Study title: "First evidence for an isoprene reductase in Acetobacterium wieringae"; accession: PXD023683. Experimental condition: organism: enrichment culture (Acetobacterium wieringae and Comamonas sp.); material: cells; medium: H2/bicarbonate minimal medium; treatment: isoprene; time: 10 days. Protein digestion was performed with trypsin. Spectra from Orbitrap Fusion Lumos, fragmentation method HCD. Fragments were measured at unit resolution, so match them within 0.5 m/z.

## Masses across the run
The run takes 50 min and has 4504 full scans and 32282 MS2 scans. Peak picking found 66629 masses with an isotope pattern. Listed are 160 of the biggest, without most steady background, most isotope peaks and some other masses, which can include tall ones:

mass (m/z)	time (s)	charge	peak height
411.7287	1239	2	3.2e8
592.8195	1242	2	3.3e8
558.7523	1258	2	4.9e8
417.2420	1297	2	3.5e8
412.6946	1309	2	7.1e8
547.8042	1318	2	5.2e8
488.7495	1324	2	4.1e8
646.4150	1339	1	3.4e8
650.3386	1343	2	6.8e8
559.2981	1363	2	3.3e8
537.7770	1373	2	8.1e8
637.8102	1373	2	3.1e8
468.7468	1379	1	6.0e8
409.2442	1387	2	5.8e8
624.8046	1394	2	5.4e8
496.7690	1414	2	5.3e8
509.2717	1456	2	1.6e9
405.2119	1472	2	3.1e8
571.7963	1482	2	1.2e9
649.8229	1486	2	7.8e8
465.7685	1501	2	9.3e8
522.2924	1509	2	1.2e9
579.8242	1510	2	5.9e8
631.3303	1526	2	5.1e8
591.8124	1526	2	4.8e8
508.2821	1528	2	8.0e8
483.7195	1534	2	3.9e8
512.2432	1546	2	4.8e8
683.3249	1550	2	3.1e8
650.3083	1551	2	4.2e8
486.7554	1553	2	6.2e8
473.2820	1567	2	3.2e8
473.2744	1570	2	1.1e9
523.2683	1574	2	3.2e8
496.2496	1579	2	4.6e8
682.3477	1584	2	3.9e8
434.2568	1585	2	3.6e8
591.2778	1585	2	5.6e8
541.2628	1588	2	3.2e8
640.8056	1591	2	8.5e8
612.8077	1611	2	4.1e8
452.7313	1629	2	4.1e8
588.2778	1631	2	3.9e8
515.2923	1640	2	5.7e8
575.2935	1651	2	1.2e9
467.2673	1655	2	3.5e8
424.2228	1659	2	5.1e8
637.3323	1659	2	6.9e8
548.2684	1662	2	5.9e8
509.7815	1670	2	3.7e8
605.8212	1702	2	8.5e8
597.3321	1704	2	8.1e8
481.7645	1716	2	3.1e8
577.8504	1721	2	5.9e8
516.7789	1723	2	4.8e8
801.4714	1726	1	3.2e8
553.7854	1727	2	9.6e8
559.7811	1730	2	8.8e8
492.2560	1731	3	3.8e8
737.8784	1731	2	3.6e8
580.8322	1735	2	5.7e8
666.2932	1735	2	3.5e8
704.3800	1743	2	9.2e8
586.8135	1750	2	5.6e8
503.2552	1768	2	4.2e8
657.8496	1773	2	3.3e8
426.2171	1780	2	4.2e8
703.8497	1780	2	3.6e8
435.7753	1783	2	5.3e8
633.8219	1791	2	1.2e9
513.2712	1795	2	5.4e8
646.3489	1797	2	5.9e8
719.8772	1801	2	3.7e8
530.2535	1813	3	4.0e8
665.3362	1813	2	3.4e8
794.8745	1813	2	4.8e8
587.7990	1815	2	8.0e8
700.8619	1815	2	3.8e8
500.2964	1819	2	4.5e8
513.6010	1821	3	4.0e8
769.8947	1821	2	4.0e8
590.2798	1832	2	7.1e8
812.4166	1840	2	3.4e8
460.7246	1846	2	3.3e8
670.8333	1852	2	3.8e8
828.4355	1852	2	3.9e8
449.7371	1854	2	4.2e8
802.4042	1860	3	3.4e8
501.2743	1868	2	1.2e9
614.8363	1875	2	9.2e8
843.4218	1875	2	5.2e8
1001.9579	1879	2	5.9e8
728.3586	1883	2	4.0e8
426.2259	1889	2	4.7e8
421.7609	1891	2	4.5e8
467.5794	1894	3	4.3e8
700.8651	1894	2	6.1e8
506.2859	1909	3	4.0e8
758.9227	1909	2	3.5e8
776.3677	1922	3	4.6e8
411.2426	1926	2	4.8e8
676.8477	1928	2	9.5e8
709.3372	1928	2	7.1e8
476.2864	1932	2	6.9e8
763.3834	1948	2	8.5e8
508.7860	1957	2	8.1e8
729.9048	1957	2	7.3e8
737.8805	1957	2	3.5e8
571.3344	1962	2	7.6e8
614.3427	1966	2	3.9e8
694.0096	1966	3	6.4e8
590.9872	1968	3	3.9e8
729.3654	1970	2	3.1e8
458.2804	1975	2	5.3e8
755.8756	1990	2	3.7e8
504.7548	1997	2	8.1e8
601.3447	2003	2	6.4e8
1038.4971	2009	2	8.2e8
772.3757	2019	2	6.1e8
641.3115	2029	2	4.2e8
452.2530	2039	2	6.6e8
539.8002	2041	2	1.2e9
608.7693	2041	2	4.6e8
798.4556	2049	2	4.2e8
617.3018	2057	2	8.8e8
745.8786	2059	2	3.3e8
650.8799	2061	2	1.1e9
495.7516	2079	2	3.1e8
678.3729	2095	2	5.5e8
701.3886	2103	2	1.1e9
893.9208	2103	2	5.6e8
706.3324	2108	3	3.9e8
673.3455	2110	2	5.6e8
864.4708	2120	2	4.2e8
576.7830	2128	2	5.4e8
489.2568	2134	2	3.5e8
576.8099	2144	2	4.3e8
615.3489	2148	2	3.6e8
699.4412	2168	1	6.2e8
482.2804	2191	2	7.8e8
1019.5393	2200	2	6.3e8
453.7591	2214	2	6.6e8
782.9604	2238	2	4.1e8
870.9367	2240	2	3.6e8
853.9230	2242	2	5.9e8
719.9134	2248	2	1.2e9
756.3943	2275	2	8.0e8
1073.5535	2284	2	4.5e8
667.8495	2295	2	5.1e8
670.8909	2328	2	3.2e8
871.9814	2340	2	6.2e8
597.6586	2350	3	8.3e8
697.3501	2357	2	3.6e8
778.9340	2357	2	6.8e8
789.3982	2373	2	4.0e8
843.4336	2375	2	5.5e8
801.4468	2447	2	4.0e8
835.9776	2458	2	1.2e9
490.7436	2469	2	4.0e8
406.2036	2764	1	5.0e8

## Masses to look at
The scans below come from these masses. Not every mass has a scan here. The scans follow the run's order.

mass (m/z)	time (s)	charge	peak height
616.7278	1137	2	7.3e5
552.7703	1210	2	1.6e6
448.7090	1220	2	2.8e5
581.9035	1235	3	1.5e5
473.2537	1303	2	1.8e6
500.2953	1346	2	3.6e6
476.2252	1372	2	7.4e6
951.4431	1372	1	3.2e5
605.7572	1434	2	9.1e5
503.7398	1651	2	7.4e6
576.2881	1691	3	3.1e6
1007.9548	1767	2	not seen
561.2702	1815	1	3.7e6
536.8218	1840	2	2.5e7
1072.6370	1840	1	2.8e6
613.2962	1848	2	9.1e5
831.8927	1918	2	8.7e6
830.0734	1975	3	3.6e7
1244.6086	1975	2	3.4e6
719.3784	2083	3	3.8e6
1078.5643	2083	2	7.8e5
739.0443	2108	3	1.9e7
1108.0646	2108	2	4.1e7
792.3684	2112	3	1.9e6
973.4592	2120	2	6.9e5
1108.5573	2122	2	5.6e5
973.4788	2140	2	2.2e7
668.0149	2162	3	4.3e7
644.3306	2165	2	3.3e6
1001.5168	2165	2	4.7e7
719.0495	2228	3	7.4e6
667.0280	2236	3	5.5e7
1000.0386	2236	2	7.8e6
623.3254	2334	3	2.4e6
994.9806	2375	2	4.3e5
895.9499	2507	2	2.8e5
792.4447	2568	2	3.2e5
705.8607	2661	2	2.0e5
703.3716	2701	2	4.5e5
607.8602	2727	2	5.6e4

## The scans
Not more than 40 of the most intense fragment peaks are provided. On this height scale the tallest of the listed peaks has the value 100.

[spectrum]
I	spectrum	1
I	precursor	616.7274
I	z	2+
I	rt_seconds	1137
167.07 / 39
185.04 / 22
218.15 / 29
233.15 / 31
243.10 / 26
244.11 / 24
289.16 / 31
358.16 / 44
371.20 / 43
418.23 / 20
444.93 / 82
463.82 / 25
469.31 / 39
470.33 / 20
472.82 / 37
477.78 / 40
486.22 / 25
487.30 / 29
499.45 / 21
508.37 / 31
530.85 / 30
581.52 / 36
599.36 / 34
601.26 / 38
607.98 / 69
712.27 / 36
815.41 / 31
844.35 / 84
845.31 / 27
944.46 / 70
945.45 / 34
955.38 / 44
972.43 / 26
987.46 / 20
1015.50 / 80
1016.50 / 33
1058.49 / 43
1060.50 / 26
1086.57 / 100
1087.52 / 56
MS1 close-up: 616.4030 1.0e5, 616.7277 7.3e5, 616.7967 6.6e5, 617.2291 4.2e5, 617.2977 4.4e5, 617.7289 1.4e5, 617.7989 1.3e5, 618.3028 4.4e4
Interpretation: EMQDQNEHDS, 0.90
Fragment assignments: y3 +HDS (358.16), y4 +E (487.30), y5 +N (601.26), y7 +DQ (844.35), y8 +Q (972.43), b2-H2O (243.10), b3-H2O (371.20), b4-H2O (486.22), a2 (233.15), p-H2O^2+ (607.98), y7 iso1 (845.31)

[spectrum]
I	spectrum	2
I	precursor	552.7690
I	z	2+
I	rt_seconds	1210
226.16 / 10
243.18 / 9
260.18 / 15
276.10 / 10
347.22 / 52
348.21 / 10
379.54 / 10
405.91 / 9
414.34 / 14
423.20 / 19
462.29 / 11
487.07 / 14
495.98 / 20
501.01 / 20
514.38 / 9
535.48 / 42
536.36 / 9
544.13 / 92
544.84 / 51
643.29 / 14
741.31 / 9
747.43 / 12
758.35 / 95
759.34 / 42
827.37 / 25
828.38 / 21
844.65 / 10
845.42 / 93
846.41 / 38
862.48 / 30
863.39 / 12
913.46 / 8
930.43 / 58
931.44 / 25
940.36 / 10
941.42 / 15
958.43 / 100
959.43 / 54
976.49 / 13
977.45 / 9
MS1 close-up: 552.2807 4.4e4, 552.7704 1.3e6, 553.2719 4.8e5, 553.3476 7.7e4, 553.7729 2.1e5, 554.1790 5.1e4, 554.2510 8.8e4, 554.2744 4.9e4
Interpretation: NQDREDSLK, 0.98
Fragment assignments: y2 +LK (260.18), y3 +S (347.22), y4 +D (462.29), y6 +RE (747.43), y7 +D (862.48), y8^2+ +Q (495.98), b4 (514.38), b5 +E (643.29), b6 +D (758.35), b7 +S (845.42), b8 +L (958.43), b2-NH3 (226.16), b6-NH3 (741.31), b7-H2O (827.37), b8-H2O (940.36), b8-NH3 (941.42), b2 or y2-NH3 (243.18), p-H2O^2+ (544.13), b6 iso1 (759.34), b7 iso1 (846.41), y7 iso1 (863.39), b8 iso1 (959.43)

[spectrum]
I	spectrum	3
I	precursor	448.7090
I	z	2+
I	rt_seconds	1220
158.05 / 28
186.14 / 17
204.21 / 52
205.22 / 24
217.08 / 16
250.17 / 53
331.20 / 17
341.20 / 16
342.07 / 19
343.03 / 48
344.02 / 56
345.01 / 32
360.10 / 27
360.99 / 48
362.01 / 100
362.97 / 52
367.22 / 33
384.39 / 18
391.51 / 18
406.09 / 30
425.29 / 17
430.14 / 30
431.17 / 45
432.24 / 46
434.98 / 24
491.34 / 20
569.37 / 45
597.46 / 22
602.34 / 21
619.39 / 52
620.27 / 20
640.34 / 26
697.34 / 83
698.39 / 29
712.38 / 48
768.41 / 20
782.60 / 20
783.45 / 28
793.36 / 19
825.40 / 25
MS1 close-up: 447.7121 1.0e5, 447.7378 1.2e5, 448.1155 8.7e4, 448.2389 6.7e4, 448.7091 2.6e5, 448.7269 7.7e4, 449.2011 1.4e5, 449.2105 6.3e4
Interpretation: AGAGAYSDGK, 0.99
Fragment assignments: y2 +GK (204.21), y4 +SD (406.09), y5 +Y (569.37), y6 +A (640.34), y7 +G (697.34), y8 +A (768.41), y9 +G (825.40), b6 (491.34), y2-H2O (186.14), y7 iso1 (698.39)

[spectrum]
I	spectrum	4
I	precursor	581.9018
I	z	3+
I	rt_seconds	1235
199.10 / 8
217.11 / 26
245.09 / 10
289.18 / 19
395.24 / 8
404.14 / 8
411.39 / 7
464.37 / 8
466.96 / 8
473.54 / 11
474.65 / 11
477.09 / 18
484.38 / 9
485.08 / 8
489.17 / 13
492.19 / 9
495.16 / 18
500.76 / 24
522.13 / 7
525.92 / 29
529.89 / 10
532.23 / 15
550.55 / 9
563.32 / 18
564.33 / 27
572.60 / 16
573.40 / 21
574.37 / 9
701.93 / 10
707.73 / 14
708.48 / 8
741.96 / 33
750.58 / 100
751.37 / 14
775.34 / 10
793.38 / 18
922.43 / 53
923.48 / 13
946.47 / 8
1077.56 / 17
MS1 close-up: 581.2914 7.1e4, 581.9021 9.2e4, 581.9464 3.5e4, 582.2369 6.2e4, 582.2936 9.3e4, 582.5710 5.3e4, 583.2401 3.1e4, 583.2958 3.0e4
Interpretation: not identified

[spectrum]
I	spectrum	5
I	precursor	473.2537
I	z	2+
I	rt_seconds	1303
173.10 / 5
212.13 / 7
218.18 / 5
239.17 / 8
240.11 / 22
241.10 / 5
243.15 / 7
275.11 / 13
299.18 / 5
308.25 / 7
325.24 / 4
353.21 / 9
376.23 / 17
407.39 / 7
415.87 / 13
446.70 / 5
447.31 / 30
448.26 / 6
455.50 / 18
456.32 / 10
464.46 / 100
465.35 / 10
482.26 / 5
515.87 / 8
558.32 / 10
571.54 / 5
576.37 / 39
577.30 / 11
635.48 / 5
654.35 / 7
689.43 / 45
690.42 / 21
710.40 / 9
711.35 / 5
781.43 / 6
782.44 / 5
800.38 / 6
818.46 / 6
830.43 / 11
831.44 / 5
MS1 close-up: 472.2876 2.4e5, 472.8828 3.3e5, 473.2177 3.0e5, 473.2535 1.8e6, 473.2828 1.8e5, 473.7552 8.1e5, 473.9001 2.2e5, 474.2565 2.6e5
Interpretation: QQLEATGAK, 0.99
Fragment assignments: y2 +AK (218.18), y3 +G (275.11), y4 +T (376.23), y5 +A (447.31), y6 +E (576.37), y7 +L (689.43), y6-H2O (558.32), y8-NH3 (800.38), b2-H2O (239.17), b2-NH3 (240.11), b3-NH3 (353.21), b4-NH3 (482.26), b6-NH3 (654.35), b7-H2O (710.40), b8-H2O (781.43), p-H2O^2+ (464.46), y5 iso1 (448.26), y6 iso1 (577.30), y7 iso1 (690.42)

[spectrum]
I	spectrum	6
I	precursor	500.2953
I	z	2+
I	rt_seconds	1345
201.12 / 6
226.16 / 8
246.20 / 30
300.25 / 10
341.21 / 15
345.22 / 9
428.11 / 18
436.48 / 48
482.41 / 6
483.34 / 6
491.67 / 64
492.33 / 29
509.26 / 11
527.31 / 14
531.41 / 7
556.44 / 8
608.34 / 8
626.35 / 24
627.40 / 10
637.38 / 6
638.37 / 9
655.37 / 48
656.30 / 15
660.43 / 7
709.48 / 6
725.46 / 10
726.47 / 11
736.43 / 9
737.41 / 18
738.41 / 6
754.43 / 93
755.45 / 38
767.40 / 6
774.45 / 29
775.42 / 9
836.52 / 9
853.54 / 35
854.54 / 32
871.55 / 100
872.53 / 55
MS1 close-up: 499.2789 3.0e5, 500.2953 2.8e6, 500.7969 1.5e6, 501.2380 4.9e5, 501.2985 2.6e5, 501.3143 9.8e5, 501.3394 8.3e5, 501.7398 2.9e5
Interpretation: KPNESVVVK, 0.99
Fragment assignments: y2 +VK (246.20), y3 +V (345.22), y5 +SV (531.41), y6 +E (660.43), y7 +N (774.45), y8 +P (871.55), y8^2+ (436.48), b2 +KP (226.16), b5 +NES (556.44), b6 +V (655.37), b7 +V (754.43), b8 +V (853.54), b6-H2O (637.38), b6-NH3 (638.37), b7-H2O (736.43), b7-NH3 (737.41), b8-NH3 (836.52), a7 (726.47), p-H2O^2+ (491.67), b6 iso1 (656.30), b7-NH3 iso1 (738.41), b7 iso1 (755.45), y7 iso1 (775.42), y8 iso1 (872.53)

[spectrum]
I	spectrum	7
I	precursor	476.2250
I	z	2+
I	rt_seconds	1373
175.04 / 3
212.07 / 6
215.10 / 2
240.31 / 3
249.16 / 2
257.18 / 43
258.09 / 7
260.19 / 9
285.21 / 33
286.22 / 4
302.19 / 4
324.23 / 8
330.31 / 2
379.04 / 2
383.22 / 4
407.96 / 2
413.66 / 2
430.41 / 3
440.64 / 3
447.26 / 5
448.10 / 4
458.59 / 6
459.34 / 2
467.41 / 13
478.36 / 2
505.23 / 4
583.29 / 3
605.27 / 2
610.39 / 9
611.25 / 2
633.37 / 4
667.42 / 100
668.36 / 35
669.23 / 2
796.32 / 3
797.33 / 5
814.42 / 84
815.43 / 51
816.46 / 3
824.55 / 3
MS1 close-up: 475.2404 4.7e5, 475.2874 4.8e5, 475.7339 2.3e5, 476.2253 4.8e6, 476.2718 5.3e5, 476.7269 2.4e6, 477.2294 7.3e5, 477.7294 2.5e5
Interpretation: HFGYQSGR, 0.99
Fragment assignments: y1 +R (175.04), y4 +QSG (447.26), y5 +Y (610.39), y6 +G (667.42), y7 +F (814.42), b2 +HF (285.21), b4 +GY (505.23), b5 +Q (633.37), y3-NH3 (302.19), y7-H2O (796.32), y7-NH3 (797.33), b3-H2O (324.23), a2 (257.18), p-H2O^2+ (467.41), y5 iso1 (611.25), y6 iso1 (668.36), y7 iso1 (815.43)

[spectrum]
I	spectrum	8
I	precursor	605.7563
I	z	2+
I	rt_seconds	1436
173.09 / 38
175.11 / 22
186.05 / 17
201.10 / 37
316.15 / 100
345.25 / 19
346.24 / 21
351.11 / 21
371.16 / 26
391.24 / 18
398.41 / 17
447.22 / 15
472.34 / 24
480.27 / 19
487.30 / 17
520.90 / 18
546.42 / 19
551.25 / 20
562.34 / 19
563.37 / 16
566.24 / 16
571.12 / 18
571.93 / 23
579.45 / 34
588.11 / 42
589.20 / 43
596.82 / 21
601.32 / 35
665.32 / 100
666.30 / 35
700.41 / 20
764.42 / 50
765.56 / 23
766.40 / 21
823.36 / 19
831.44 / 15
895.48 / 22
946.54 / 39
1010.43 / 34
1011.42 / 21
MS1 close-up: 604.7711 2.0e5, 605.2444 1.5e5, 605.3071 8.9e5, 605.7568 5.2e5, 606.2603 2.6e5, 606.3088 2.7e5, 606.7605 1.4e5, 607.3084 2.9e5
Interpretation: AEDMVNAEM(+15.99)GK, 0.99
Fragment assignments: y3 +M(+15.99)GK (351.11), y4 +E (480.27), y5 +A (551.25), y6 +N (665.32), y7 +V (764.42), y8 +M (895.48), y9 +D (1010.43), b2 +AE (201.10), b3 +D (316.15), b4 +M (447.22), y2-H2O (186.05), a2 (173.09), p-H2O^2+ (596.82), y6 iso1 (666.30), y7 iso1 (765.56), y9 iso1 (1011.42)

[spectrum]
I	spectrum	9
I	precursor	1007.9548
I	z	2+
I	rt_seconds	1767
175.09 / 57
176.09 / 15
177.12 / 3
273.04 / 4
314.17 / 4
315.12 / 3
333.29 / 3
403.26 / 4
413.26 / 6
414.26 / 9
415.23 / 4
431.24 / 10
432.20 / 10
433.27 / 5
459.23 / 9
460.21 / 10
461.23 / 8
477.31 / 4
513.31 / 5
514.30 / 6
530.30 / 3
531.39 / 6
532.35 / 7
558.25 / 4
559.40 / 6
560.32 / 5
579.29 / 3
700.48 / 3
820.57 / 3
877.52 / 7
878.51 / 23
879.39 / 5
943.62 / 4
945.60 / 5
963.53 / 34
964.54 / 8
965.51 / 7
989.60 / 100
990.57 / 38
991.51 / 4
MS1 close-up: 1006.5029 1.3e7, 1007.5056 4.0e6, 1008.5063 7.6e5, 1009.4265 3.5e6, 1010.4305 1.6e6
Interpretation: IYVGPADDGGWSQAHDNGR, 0.40
Fragment assignments: y1 +R (175.09), y16^2+ (820.57), b5 (530.30), b10 (945.60)

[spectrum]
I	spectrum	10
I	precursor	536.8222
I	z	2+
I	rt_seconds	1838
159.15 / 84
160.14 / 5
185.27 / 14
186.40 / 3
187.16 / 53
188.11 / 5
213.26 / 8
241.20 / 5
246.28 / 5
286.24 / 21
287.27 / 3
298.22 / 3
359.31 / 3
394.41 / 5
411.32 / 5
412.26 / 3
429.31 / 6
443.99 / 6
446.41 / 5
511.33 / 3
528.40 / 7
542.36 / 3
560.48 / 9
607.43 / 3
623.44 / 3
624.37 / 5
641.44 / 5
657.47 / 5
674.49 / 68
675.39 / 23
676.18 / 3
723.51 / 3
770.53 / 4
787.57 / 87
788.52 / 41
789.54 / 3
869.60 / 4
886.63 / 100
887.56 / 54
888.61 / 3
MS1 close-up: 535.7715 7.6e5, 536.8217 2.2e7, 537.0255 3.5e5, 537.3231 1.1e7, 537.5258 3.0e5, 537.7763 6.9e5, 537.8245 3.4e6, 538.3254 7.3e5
Interpretation: SVVLNNSLVK, 0.99
Fragment assignments: y2 +VK (246.28), y3 +L (359.31), y4 +S (446.41), y5 +N (560.48), y6 +N (674.49), y7 +L (787.57), y7^2+ (394.41), y8 +V (886.63), y8^2+ (443.99), b2 +SV (187.16), b3 +V (286.24), y4-NH3 (429.31), y5-H2O (542.36), y6-NH3 (657.47), y7-NH3 (770.53), y8-NH3 (869.60), a2 (159.15), y6 iso1 (675.39), y7 iso1 (788.52), y8 iso1 (887.56)

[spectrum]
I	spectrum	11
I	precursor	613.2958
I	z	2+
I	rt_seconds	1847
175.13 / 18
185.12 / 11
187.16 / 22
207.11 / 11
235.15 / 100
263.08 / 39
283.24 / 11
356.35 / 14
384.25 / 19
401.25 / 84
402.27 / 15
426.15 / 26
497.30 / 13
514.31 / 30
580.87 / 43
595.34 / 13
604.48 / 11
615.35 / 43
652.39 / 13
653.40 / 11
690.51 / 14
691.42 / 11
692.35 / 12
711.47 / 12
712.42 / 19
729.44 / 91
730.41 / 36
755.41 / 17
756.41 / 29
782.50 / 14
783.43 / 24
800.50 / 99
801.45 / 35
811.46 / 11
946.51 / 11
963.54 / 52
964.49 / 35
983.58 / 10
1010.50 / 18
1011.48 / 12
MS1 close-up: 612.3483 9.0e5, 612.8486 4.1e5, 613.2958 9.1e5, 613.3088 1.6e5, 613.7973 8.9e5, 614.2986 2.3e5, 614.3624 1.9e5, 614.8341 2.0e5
Interpretation: DFYANTIPER, 0.99
Fragment assignments: y1 +R (175.13), y3 +PE (401.25), y4 +I (514.31), y5 +T (615.35), y6 +N (729.44), y7 +A (800.50), y8 +Y (963.54), b2 +DF (263.08), b3 +Y (426.15), y3-NH3 (384.25), y6-H2O (711.47), y6-H2O^2+ (356.35), y7-H2O (782.50), y7-NH3 (783.43), y8-NH3 (946.51), a2 (235.15), b4 or y4-NH3 (497.30), b6 or y6-NH3 (712.42), p-H2O^2+ (604.48), y3 iso1 (402.27), y6 iso1 (730.41), y7 iso1 (801.45), y8 iso1 (964.49)

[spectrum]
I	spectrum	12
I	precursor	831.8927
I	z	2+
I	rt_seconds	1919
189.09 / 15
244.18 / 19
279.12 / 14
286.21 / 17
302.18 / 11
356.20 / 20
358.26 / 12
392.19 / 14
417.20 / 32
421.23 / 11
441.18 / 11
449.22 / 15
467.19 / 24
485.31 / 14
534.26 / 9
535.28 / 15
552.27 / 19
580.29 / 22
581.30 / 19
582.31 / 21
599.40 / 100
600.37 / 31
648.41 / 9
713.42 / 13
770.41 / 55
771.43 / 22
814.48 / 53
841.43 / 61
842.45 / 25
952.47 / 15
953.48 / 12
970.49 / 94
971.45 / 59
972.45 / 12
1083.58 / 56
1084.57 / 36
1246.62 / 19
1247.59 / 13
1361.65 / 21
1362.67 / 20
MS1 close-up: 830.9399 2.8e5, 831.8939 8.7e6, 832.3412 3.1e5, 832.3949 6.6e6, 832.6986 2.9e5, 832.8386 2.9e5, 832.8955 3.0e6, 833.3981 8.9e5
Interpretation: MGIDYIEAGNPGSNPK, 0.99
Fragment assignments: y2 +PK (244.18), y3 +N (358.26), y6 +PGS (599.40), y7 +N (713.42), y8 +G (770.41), y9 +A (841.43), y9^2+ (421.23), y10 +E (970.49), y11 +I (1083.58), y12 +Y (1246.62), y13 +D (1361.65), b2 +MG (189.09), b3 +I (302.18), b4 +D (417.20), b5 +Y (580.29), y5-NH3 (485.31), y6-NH3 (582.31), y10-H2O (952.47), a5 (552.27), y6 iso1 (600.37), y8 iso1 (771.43), y9 iso1 (842.45), y10 iso1 (971.45), y11 iso1 (1084.57), y12 iso1 (1247.59), y13 iso1 (1362.67)

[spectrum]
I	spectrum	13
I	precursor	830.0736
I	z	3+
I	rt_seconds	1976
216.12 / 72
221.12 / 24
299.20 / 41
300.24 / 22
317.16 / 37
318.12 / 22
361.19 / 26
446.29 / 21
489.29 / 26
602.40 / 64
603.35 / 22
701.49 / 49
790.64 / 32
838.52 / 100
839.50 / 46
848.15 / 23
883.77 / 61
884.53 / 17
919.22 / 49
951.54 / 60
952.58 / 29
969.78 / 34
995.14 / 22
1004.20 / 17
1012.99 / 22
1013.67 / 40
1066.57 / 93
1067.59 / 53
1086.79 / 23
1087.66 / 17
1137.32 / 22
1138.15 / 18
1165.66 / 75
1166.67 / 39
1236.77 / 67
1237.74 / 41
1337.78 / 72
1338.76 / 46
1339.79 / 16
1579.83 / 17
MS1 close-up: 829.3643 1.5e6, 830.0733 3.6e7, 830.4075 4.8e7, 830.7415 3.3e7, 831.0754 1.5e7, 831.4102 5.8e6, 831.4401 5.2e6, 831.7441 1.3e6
Interpretation: SQTFSTAADNQTAVDIHVLQGER, 0.99
Fragment assignments: y3 +GER (361.19), y4 +Q (489.29), y5 +L (602.40), y6 +V (701.49), y7 +H (838.52), y8 +I (951.54), y9 +D (1066.57), y10 +V (1165.66), y11 +A (1236.77), y12 +T (1337.78), y14 +NQ (1579.83), y14^2+ (790.64), y15^2+ +D (848.15), y16^2+ +A (883.77), y17^2+ +A (919.22), y18^2+ +T (969.78), y19^2+ +S (1012.99), y20^2+ +F (1086.79), y21^2+ +T (1137.32), b2 +SQ (216.12), b3 +T (317.16), y19-H2O^2+ (1004.20), b3-H2O (299.20), b4-H2O (446.29), y5 iso1 (603.35), y7 iso1 (839.50), y8 iso1 (952.58), y9 iso1 (1067.59), y10 iso1 (1166.67), y11 iso1 (1237.74), y12 iso1 (1338.76)

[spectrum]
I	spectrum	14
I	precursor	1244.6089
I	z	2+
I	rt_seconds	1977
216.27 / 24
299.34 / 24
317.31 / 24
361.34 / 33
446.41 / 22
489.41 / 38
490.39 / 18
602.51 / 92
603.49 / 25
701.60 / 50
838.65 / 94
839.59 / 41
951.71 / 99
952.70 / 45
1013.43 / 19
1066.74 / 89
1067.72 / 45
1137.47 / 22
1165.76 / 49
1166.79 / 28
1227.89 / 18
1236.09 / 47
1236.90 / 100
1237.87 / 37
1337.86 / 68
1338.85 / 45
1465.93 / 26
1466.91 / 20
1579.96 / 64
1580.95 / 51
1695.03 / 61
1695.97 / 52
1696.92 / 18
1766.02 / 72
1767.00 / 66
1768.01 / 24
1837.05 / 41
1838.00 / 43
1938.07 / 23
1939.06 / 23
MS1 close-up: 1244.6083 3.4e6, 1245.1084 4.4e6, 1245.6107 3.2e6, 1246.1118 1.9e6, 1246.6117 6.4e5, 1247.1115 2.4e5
Same neutral mass as scan 13, at another charge and at about the same time. Recurring here: that scan's y8, y9, y10, y11, y12, y14, y19^2+ and y21^2+.
Interpretation: SQTFSTAADNQTAVDIHVLQGER, 0.99
Fragment assignments: y3 +GER (361.34), y4 +Q (489.41), y5 +L (602.51), y6 +V (701.60), y7 +H (838.65), y8 +I (951.71), y9 +D (1066.74), y10 +V (1165.76), y11 +A (1236.90), y12 +T (1337.86), y13 +Q (1465.93), y14 +N (1579.96), y15 +D (1695.03), y16 +A (1766.02), y17 +A (1837.05), y18 +T (1938.07), y19^2+ +S (1013.43), y21^2+ +TF (1137.47), b2 +SQ (216.27), b3 +T (317.31), b3-H2O (299.34), b4-H2O (446.41), p-H2O^2+ (1236.09), y5 iso1 (603.49), y7 iso1 (839.59), y8 iso1 (952.70), y9 iso1 (1067.72), y10 iso1 (1166.79), y11 iso1 (1237.87), y12 iso1 (1338.85), y13 iso1 (1466.91), y14 iso1 (1580.95), y15 iso1 (1695.97), y16 iso1 (1767.00), y17 iso1 (1838.00), y18 iso1 (1939.06)

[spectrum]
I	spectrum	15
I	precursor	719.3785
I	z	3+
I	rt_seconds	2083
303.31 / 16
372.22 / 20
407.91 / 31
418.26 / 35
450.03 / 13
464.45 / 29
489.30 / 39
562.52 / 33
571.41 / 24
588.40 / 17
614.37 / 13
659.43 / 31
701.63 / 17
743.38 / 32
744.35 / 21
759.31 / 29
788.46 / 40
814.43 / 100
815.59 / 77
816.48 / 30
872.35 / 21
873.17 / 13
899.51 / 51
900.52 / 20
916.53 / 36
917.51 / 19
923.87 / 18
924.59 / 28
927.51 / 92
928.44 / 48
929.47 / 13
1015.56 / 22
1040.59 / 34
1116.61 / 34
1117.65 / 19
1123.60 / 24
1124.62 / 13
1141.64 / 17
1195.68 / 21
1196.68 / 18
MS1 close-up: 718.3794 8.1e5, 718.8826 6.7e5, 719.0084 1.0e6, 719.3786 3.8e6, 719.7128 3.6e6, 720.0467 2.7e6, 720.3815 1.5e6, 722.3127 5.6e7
Interpretation: RAEGEAEAIITVQEAVAN(+0.98)GVK, 0.95
Fragment assignments: y3 +GVK (303.31), y4 +N(+0.98) (418.26), y5 +A (489.30), y6 +V (588.40), y7 +A (659.43), y8 +E (788.46), y9 +Q (916.53), y10 +V (1015.56), y11 +T (1116.61), y17^2+ (872.35), b6 (614.37), b7 +E (743.38), b7^2+ (372.22), b8 +A (814.43), b8^2+ (407.91), b9^2+ +I (464.45), b10 +I (1040.59), b11 +T (1141.64), b11-H2O (1123.60), b11-H2O^2+ (562.52), b11^2+ or y6-NH3 (571.41), y9-NH3 or a9 (899.51), b9 or b18^2+ (927.51), y9 iso1 (917.51), y11 iso1 (1117.65), b11-H2O iso1 (1124.62)

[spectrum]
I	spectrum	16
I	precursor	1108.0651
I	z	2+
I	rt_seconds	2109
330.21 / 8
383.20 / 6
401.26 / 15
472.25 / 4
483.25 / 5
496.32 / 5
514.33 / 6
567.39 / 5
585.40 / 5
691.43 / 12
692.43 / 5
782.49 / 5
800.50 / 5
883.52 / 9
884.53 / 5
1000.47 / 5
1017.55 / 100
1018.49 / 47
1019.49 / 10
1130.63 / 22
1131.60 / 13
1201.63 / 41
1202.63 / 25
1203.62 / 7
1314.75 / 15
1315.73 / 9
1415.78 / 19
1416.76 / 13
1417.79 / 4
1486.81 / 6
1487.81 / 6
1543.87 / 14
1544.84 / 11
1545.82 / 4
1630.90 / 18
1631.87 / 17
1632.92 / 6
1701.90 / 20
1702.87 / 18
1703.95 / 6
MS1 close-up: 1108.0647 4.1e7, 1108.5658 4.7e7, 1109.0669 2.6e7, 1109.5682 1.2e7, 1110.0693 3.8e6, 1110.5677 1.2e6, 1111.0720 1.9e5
Interpretation: TLDAIASGATIAIPNDTTNEAR, 0.99
Fragment assignments: y6 (691.43), y9 +PND (1017.55), y10 +I (1130.63), y11 +A (1201.63), y12 +I (1314.75), y13 +T (1415.78), y14 +A (1486.81), y15 +G (1543.87), y16 +S (1630.90), y17 +A (1701.90), b3 +TLD (330.21), b4 +A (401.26), b5 +I (514.33), b6 +A (585.40), b9 +SGA (800.50), y4-NH3 (472.25), y9-NH3 (1000.47), b4-H2O (383.20), b5-H2O (496.32), b6-H2O (567.39), b9-H2O (782.49), b10-H2O (883.52), y6 iso1 (692.43), y9 iso1 (1018.49), y10 iso1 (1131.60), y11 iso1 (1202.63), y12 iso1 (1315.73), y13 iso1 (1416.76), y14 iso1 (1487.81), y15 iso1 (1544.84), y16 iso1 (1631.87), y17 iso1 (1702.87)

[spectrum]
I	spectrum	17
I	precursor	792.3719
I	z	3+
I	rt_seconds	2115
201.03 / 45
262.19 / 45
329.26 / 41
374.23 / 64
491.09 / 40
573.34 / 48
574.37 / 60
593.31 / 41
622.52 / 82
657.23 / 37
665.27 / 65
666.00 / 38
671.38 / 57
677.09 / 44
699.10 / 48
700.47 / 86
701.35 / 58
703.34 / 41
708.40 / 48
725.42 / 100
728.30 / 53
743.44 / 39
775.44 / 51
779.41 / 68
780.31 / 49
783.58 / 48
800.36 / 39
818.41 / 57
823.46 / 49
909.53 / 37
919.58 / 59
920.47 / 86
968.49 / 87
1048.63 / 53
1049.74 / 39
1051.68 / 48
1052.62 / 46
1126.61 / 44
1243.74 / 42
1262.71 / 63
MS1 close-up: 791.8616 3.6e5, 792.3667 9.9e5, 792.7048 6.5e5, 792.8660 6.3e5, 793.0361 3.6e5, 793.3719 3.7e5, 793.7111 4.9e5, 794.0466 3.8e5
Interpretation: YIQHDAPTPPEFSLADMEASR, 0.99
Fragment assignments: y2 +SR (262.19), y5 +MEA (593.31), y6 +D (708.40), y7 +A (779.41), y10 +FSL (1126.61), y12^2+ +PE (677.09), y13^2+ +P (725.42), b5 (657.23), b5^2+ (329.26), b6 +A (728.30), b12^2+ (699.10)

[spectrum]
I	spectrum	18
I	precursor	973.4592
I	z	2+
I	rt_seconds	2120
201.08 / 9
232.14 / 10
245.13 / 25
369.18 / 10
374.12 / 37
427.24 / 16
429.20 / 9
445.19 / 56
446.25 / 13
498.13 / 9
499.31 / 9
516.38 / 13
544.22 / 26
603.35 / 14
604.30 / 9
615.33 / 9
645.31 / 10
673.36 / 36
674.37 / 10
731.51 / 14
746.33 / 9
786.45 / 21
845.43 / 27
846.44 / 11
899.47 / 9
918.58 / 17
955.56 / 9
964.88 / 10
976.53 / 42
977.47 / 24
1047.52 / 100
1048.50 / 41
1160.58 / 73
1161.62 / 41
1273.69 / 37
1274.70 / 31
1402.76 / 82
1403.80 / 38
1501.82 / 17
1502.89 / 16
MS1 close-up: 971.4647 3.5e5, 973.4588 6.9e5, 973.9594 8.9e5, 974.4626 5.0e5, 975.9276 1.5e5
Interpretation: DEEAVEIIAMNQSFHGR, 0.99
Fragment assignments: y2 +GR (232.14), y3 +H (369.18), y4 +F (516.38), y5 +S (603.35), y6 +Q (731.51), y7 +N (845.43), y8 +M (976.53), y9 +A (1047.52), y10 +I (1160.58), y11 +I (1273.69), y12 +E (1402.76), y13 +V (1501.82), b2 +DE (245.13), b3 +E (374.12), b4 +A (445.19), b5 +V (544.22), b6 +E (673.36), b7 +I (786.45), b8 +I (899.47), y4-NH3 (499.31), b4-H2O (427.24), a6 (645.31), b4 iso1 (446.25), b6 iso1 (674.37), y7 iso1 (846.44), y8 iso1 (977.47), y9 iso1 (1048.50), y10 iso1 (1161.62), y11 iso1 (1274.70), y12 iso1 (1403.80), y13 iso1 (1502.89)

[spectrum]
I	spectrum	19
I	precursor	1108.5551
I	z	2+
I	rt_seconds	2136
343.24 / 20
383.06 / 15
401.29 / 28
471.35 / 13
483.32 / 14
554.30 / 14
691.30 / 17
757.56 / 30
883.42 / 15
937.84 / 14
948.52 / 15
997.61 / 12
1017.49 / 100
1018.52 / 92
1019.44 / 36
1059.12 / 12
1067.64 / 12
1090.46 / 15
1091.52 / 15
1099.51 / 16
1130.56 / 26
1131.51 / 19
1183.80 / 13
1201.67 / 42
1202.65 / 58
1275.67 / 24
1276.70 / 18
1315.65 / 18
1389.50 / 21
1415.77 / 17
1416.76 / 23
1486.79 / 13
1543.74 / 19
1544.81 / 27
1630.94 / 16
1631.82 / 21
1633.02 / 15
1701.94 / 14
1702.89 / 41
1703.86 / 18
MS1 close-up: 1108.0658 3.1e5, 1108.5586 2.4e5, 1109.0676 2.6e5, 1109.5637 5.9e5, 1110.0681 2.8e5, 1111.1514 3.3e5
Interpretation: TLDAIASGATIAIPN(+0.98)DTTNEAR, 0.70; or TLDAIASGATIAIPNDTTN(+0.98)EAR, 0.10
Too few site-determining ions to place the modification firmly.
Fragment assignments, assuming the first: y6 (691.30), y9 +PN(+0.98)D (1018.52), y11 +AI (1202.65), y12 +I (1315.65), y13 +T (1416.76), y15 +GA (1544.81), y16 +S (1631.82), y17 +A (1702.89), b4 (401.29), y4-H2O (471.35), b10-H2O (883.42), b12-H2O (1067.64), p-H2O^2+ (1099.51), y9 iso1 (1019.44), y17 iso1 (1703.86)

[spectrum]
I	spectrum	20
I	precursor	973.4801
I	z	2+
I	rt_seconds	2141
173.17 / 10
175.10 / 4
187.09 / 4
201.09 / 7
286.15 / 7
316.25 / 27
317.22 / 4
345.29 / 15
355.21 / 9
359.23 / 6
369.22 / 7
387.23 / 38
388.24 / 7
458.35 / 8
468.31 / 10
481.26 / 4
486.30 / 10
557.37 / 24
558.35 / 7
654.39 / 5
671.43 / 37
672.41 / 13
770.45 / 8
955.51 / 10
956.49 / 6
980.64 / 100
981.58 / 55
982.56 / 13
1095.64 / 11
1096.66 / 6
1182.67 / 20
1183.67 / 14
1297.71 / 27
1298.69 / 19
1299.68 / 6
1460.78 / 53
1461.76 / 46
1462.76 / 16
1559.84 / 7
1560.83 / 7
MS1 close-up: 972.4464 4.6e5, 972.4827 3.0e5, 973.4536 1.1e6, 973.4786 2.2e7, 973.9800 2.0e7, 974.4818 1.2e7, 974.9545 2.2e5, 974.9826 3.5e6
Interpretation: SIDAVYDSDPLVNPDAVR, 0.99
Fragment assignments: y1 +R (175.10), y3 +AV (345.29), y5 +PD (557.37), y6 +N (671.43), y7 +V (770.45), y9 +PL (980.64), y10 +D (1095.64), y11 +S (1182.67), y12 +D (1297.71), y13 +Y (1460.78), y14 +V (1559.84), b2 +SI (201.09), b3 +D (316.25), b4 +A (387.23), b5 +V (486.30), y6-NH3 (654.39), b4-H2O (369.22), b5-H2O (468.31), a2 (173.17), a4 (359.23), a5 (458.35), b4 iso1 (388.24), y5 iso1 (558.35), y6 iso1 (672.41), y9 iso1 (981.58), y10 iso1 (1096.66), y11 iso1 (1183.67), y12 iso1 (1298.69), y13 iso1 (1461.76), y14 iso1 (1560.83)

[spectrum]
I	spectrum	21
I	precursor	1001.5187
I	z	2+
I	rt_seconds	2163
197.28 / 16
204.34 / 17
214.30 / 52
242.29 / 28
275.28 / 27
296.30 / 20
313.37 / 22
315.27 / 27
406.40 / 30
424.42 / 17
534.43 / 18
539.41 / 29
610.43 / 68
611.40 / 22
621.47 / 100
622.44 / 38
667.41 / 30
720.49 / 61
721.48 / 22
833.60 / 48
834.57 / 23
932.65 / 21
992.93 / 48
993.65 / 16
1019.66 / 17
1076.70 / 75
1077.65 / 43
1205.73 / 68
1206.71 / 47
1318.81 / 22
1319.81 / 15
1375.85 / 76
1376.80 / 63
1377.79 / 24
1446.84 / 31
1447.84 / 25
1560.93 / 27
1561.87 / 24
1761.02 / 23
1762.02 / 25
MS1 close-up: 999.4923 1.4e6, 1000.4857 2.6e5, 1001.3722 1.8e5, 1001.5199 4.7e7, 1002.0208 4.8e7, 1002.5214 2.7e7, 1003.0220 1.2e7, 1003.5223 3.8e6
Interpretation: QIAENAGLEGSVIVSQMAGK, 0.99
Fragment assignments: y2 +GK (204.34), y3 +A (275.28), y4 +M (406.40), y5 +Q (534.43), y6 +S (621.47), y7 +V (720.49), y8 +I (833.60), y9 +V (932.65), y10 +S (1019.66), y11 +G (1076.70), y12 +E (1205.73), y13 +L (1318.81), y14 +G (1375.85), y15 +A (1446.84), y16 +N (1560.93), y18 +AE (1761.02), b2 +QI (242.29), b3 +A (313.37), b3-NH3 (296.30), b4-H2O (424.42), b5-NH3 (539.41), b6-NH3 (610.43), b7-NH3 (667.41), a2 (214.30), p-H2O^2+ (992.93), b6-NH3 iso1 (611.40), y6 iso1 (622.44), y7 iso1 (721.48), y8 iso1 (834.57), y11 iso1 (1077.65), y12 iso1 (1206.71), y13 iso1 (1319.81), y14 iso1 (1376.80), y15 iso1 (1447.84), y16 iso1 (1561.87), y18 iso1 (1762.02)

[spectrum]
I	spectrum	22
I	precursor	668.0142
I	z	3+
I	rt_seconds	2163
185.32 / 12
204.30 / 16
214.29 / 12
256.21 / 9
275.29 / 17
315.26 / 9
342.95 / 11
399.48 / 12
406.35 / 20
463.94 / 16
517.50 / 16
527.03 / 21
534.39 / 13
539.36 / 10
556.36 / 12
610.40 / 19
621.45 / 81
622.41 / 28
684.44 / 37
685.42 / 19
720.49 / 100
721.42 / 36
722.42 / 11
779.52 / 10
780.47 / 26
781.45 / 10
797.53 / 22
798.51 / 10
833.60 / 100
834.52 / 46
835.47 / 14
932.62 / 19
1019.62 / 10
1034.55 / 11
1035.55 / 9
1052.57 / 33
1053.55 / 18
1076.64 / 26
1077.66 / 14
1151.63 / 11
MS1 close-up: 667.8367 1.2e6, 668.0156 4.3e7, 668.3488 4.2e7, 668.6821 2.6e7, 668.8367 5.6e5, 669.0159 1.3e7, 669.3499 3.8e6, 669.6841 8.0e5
The same neutral mass as scan 21, at another charge and at about the same time. Shared peaks include scan 21's y4, y5, y6, y7, y8, y9, y10 and y11.
Interpretation: QIAENAGLEGSVIVSQMAGK, 0.99
Fragment assignments: y2 +GK (204.30), y3 +A (275.29), y4 +M (406.35), y5 +Q (534.39), y6 +S (621.45), y7 +V (720.49), y8 +I (833.60), y9 +V (932.62), y10 +S (1019.62), y11 +G (1076.64), b5 (556.36), b7 +AG (684.44), b7^2+ (342.95), b8 +L (797.53), b8^2+ (399.48), b9^2+ +E (463.94), b6-NH3 (610.40), b8-H2O (779.52), b8-NH3 (780.47), b11-H2O (1052.57), b11-H2O^2+ (527.03), b12-H2O (1151.63), a2 (214.29), y6 iso1 (622.41), b7 iso1 (685.42), y7 iso1 (721.42), b8-NH3 iso1 (781.45), b8 iso1 (798.51), y8 iso1 (834.52), b11-H2O iso1 (1053.55), y11 iso1 (1077.66)

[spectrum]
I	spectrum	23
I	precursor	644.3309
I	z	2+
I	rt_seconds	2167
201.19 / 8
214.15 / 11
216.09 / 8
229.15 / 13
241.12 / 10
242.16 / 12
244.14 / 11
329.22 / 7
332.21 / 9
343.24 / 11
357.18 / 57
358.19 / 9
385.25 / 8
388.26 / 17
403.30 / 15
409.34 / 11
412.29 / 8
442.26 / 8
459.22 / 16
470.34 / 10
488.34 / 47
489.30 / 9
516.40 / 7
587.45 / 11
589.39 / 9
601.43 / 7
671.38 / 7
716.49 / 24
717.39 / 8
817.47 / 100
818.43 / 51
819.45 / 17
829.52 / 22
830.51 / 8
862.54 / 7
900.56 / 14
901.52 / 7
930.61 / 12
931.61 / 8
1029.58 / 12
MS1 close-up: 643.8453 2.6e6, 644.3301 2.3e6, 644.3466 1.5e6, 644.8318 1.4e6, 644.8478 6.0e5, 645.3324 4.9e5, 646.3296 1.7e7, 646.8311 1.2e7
Interpretation: (+43.01)-SQEAIEALAQGK, 0.85
Fragment assignments: y3 +QGK (332.21), y4 +A (403.30), y5 +L (516.40), y6 +A (587.45), y7 +E (716.49), y8 +I (829.52), y9 +A (900.56), y10 +E (1029.58), b3 +(+43.01)-SQE (388.26), b4 +A (459.22), y4-H2O (385.25), b2-H2O (241.12), b2-NH3 (242.16), b4-NH3 (442.26), y7 iso1 (717.39), y8 iso1 (830.51), y9 iso1 (901.52)

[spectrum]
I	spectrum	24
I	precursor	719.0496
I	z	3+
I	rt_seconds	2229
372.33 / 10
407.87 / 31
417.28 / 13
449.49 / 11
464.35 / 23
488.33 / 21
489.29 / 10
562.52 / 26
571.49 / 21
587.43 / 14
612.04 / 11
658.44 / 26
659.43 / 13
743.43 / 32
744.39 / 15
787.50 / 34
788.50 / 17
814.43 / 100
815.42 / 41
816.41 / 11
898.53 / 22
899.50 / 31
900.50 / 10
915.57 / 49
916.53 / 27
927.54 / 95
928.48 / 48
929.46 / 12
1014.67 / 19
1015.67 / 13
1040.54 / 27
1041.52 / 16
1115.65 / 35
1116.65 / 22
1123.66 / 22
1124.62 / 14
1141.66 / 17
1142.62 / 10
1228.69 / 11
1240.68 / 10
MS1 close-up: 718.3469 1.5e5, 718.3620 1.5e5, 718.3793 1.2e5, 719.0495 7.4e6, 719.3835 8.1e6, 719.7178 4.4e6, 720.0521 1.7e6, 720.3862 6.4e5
Relative to scan 15, the neutral mass is about 0.99 Da lighter. Shared peaks include that scan's b7, b7^2+, b8, b8^2+, b9^2+, b10 and b11.
Interpretation: RAEGEAEAIITVQEAVANGVK, 0.99
Fragment assignments: y4 (417.28), y5 +A (488.33), y6 +V (587.43), y7 +A (658.44), y8 +E (787.50), y9 +Q (915.57), y10 +V (1014.67), y11 +T (1115.65), y12 +I (1228.69), b7 (743.43), b7^2+ (372.33), b8 +A (814.43), b8^2+ (407.87), b9 +I (927.54), b9^2+ (464.35), b10 +I (1040.54), b11 +T (1141.66), b11^2+ (571.49), b12 +V (1240.68), y9-NH3 (898.53), b11-H2O (1123.66), b11-H2O^2+ (562.52), b12-H2O^2+ (612.04), a9 or y18^2+ (899.50), y7 iso1 (659.43), b7 iso1 (744.39), y8 iso1 (788.50), b8 iso1 (815.42), y9 iso1 (916.53), b9 iso1 (928.48), y10 iso1 (1015.67), b10 iso1 (1041.52), y11 iso1 (1116.65), b11-H2O iso1 (1124.62), b11 iso1 (1142.62)

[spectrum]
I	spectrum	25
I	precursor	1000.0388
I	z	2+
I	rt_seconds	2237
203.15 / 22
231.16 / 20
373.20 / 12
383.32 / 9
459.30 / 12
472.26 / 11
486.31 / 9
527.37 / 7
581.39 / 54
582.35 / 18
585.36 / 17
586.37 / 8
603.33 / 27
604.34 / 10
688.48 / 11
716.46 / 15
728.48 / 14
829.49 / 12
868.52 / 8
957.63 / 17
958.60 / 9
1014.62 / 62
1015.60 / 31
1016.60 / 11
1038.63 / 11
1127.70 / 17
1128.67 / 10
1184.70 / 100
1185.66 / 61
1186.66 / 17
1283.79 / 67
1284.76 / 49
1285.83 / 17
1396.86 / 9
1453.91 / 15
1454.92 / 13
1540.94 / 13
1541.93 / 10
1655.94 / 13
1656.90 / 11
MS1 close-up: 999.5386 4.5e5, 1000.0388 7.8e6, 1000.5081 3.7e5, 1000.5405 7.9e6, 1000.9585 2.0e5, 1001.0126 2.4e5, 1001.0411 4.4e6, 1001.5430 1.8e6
Interpretation: MVLDSGIVGLGGATFPTHVK, 0.99
Fragment assignments: y3 +HVK (383.32), y5 +PT (581.39), y6 +F (728.48), y7 +T (829.49), y9 +GA (957.63), y10 +G (1014.62), y11 +L (1127.70), y12 +G (1184.70), y13 +V (1283.79), y14 +I (1396.86), y15 +G (1453.91), y16 +S (1540.94), y17 +D (1655.94), b2 +MV (231.16), b4 +LD (459.30), b6 +SG (603.33), b7 +I (716.46), b6-H2O (585.36), b18-H2O^2+ (868.52), a2 (203.15), a7 (688.48), y5 iso1 (582.35), b6 iso1 (604.34), y9 iso1 (958.60), y10 iso1 (1015.60), y11 iso1 (1128.67), y12 iso1 (1185.66), y13 iso1 (1284.76), y15 iso1 (1454.92), y16 iso1 (1541.93), y17 iso1 (1656.90)

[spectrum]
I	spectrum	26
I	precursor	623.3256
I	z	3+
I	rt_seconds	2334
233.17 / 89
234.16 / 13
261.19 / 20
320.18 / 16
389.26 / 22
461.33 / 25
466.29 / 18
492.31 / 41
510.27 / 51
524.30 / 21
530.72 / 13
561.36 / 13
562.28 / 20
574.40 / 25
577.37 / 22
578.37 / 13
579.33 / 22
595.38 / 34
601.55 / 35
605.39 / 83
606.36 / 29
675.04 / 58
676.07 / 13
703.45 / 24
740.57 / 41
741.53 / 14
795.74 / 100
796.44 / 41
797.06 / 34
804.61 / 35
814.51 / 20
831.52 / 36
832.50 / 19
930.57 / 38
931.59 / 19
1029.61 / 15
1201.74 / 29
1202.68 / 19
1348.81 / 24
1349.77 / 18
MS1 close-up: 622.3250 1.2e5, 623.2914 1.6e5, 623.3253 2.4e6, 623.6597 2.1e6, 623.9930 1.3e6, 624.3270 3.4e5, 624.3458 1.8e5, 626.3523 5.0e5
Interpretation: FIQMFGDVVQEIGKEK, 0.99
Fragment assignments: y4 (461.33), y5 +I (574.40), y6 +E (703.45), y7 +Q (831.52), y8 +V (930.57), y9 +V (1029.61), y11 +GD (1201.74), y11^2+ (601.55), y12 +F (1348.81), y12^2+ (675.04), y13^2+ +M (740.57), y14^2+ +Q (804.61), b2 +FI (261.19), b3 +Q (389.26), b14^2+ (797.06), y7-NH3 (814.51), b9-H2O^2+ (510.27), a2 (233.17), a4 (492.31), y7 iso1 (832.50), y8 iso1 (931.59), y11 iso1 (1202.68), y12 iso1 (1349.77)

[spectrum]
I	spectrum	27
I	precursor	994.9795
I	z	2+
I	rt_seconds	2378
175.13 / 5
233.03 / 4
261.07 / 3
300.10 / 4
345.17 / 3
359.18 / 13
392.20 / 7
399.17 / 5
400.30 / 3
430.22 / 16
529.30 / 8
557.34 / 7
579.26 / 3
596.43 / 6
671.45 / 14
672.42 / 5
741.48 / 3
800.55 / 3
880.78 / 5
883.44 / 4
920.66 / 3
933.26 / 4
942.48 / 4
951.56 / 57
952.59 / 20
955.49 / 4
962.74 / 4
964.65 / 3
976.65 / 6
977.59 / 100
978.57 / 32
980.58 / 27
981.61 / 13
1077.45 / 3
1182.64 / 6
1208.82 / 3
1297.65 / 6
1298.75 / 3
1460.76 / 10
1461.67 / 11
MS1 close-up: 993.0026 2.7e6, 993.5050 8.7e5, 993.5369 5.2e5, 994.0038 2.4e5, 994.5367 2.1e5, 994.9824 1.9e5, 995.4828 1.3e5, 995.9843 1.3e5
Compared with scan 20, this peptide measures about 43.00 Da heavier. The peaks in common include scan 20's y1, y3, y5, y6, y9, y11, y12 and y13. Shifted by that mass: scan 20's b3 to 359.18, b4 to 430.22, b5 to 529.30.
Interpretation: (+43.01)-SIDAVYDSDPLVNPDAVR, 0.90
Fragment assignments: y1 +R (175.13), y3 +AV (345.17), y5 +PD (557.34), y6 +N (671.45), y8 +LV (883.44), y9 +P (980.58), y11 +SD (1182.64), y12 +D (1297.65), y13 +Y (1460.76), b3 +(+43.01)-SID (359.18), b4 +A (430.22), b5 +V (529.30), y6 iso1 (672.42), y9 iso1 (981.61), y12 iso1 (1298.75), y13 iso1 (1461.67)

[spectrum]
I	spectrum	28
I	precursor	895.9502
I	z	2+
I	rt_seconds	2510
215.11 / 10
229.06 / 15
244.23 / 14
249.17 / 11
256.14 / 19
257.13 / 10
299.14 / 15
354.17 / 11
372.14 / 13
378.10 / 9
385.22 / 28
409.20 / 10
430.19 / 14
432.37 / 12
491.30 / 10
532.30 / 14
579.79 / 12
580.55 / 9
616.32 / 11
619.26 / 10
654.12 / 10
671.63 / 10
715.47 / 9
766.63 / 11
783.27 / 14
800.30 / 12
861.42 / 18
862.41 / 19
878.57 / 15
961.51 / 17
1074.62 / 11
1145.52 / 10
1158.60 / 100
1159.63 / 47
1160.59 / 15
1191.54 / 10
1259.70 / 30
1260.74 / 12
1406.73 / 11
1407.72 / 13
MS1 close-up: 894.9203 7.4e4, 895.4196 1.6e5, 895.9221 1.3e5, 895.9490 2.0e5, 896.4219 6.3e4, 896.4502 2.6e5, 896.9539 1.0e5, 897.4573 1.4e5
Interpretation: (+43.01)-IVEFTPSLSINDEQR, 0.40
Fragment assignments: y3 +EQR (432.37), y7 (861.42), y10 +PSL (1158.60), y10^2+ (579.79), y11 +T (1259.70), y12 +F (1406.73), b2 +(+43.01)-IV (256.14), b3 +E (385.22), b4 +F (532.30), b5-NH3 (616.32), y10 iso1 (1159.63), y11 iso1 (1260.74)

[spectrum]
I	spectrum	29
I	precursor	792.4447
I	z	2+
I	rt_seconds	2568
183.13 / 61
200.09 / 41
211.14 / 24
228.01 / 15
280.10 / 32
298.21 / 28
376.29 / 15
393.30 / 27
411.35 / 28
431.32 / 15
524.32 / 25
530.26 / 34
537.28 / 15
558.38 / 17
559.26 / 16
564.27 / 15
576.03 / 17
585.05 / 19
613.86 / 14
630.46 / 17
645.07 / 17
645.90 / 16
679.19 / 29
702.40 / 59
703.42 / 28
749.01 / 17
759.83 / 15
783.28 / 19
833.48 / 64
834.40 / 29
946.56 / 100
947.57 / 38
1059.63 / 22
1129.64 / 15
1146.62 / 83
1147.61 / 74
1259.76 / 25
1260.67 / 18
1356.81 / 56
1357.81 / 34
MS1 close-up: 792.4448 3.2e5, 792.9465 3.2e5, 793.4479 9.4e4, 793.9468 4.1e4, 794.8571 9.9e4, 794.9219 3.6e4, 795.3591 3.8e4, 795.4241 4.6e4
Interpretation: NLPISIIMGDVNGLK, 0.85; or NLPLSLIMGDVNGLK, 0.15
I/L variants: identical fragment masses.
Fragment assignments, assuming the first: y4 (431.32), y7 +GDV (702.40), y8 +M (833.48), y9 +I (946.56), y10 +I (1059.63), y11 +S (1146.62), y12 +I (1259.76), y12^2+ (630.46), y13 +P (1356.81), y13^2+ (679.19), y11-NH3 (1129.64), b2-NH3 (211.14), a2 (200.09), y5 or y10^2+ (530.26), y7 iso1 (703.42), y8 iso1 (834.40), y9 iso1 (947.57), y11 iso1 (1147.61), y12 iso1 (1260.67), y13 iso1 (1357.81)

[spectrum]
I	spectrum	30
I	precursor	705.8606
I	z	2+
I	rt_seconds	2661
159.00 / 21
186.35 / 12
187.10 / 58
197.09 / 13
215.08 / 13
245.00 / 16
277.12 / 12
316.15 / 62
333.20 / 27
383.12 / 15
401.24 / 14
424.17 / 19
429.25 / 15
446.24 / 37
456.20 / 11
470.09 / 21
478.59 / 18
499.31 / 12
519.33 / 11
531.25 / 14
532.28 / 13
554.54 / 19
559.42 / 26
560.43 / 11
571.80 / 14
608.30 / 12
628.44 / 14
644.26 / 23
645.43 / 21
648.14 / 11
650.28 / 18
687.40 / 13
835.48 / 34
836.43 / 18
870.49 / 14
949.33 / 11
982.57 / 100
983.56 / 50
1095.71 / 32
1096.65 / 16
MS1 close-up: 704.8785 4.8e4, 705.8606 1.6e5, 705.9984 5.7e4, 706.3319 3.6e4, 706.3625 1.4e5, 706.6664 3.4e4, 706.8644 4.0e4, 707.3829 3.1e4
Interpretation: ADEIFEFLLGEK, 0.99
Fragment assignments: y3 +GEK (333.20), y4 +L (446.24), y5 +L (559.42), y7 +EF (835.48), y8 +F (982.57), y9 +I (1095.71), b2 +AD (187.10), b3 +E (316.15), b4 +I (429.25), b6-H2O (687.40), a4 (401.24), y5 iso1 (560.43), y7 iso1 (836.43), y8 iso1 (983.56), y9 iso1 (1096.65)

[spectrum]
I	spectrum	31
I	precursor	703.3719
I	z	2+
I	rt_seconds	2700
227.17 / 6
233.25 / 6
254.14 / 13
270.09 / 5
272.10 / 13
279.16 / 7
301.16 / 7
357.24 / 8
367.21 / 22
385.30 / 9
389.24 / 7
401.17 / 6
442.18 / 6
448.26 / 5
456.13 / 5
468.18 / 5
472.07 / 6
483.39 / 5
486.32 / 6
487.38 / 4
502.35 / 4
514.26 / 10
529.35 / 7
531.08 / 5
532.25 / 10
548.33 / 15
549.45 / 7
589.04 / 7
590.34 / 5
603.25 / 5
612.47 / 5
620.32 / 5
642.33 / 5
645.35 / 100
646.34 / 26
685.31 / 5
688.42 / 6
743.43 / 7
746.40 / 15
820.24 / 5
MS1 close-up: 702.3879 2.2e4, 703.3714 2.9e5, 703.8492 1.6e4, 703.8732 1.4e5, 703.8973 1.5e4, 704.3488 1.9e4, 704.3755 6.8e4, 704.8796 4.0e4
Interpretation: ASLIFGATPPGDFL, 0.99
Fragment assignments: y2 +FL (279.16), y5 +PGD (548.33), y6 +P (645.35), y7 +T (746.40), b3 +ASL (272.10), b4 +I (385.30), b5 +F (532.25), b3-H2O (254.14), b4-H2O (367.21), b5-H2O (514.26), b7-H2O (642.33), b8-H2O (743.43), a4 (357.24), y5 iso1 (549.45), y6 iso1 (646.34)

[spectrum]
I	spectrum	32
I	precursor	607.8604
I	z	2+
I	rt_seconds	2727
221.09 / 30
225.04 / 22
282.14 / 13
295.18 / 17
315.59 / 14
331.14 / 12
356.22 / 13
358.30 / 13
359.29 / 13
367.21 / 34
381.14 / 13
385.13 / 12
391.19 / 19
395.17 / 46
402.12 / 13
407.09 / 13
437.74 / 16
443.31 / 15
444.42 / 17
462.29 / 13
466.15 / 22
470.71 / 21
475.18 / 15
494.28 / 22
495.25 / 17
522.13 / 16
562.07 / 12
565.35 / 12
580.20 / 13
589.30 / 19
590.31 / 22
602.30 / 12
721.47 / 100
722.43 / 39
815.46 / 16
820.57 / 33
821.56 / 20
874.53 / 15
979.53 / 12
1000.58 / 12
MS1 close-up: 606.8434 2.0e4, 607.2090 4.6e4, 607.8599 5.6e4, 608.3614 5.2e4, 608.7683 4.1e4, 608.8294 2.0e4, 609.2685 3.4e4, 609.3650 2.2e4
Interpretation: (-17.03)-QGILVLNYLAK, 0.99
Fragment assignments: y3 +LAK (331.14), y6 +LNY (721.47), y7 +V (820.57), b3 +(-17.03)-QGI (282.14), b4 +L (395.17), b6-H2O (589.30), b9-H2O (979.53), a4 (367.21), y4 or b5 (494.28), b6-NH3 or y5-H2O (590.31), y6 iso1 (722.43), y7 iso1 (821.56)

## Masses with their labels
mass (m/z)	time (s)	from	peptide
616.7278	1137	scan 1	EMQDQNEHDS
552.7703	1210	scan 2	NQDREDSLK
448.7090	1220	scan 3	AGAGAYSDGK
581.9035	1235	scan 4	unknown
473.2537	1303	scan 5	QQLEATGAK
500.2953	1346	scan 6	KPNESVVVK
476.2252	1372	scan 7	HFGYQSGR
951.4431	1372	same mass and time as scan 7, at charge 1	HFGYQSGR
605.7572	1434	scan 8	AEDMVNAEM(+15.99)GK
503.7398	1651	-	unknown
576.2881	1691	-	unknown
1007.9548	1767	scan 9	IYVGPADDGGWSQAHDNGR (only a guess)
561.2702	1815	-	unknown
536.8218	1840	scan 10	SVVLNNSLVK
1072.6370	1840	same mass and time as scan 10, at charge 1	SVVLNNSLVK
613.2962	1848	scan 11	DFYANTIPER
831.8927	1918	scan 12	MGIDYIEAGNPGSNPK
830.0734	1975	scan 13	SQTFSTAADNQTAVDIHVLQGER
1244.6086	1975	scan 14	SQTFSTAADNQTAVDIHVLQGER
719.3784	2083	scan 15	RAEGEAEAIITVQEAVAN(+0.98)GVK
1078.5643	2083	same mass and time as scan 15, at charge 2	RAEGEAEAIITVQEAVAN(+0.98)GVK
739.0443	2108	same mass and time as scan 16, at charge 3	TLDAIASGATIAIPNDTTNEAR
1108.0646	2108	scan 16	TLDAIASGATIAIPNDTTNEAR
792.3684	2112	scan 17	YIQHDAPTPPEFSLADMEASR
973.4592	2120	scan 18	DEEAVEIIAMNQSFHGR
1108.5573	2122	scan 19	TLDAIASGATIAIPN(+0.98)DTTNEAR (uncertain)
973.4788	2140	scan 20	SIDAVYDSDPLVNPDAVR
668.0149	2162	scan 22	QIAENAGLEGSVIVSQMAGK
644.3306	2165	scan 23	(+43.01)-SQEAIEALAQGK
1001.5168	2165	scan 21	QIAENAGLEGSVIVSQMAGK
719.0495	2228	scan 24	RAEGEAEAIITVQEAVANGVK
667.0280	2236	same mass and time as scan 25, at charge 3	MVLDSGIVGLGGATFPTHVK
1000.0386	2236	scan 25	MVLDSGIVGLGGATFPTHVK
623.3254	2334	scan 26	FIQMFGDVVQEIGKEK
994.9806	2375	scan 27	(+43.01)-SIDAVYDSDPLVNPDAVR
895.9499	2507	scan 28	(+43.01)-IVEFTPSLSINDEQR (only a guess)
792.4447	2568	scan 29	NLPISIIMGDVNGLK
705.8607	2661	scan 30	ADEIFEFLLGEK
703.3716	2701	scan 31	ASLIFGATPPGDFL
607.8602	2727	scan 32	(-17.03)-QGILVLNYLAK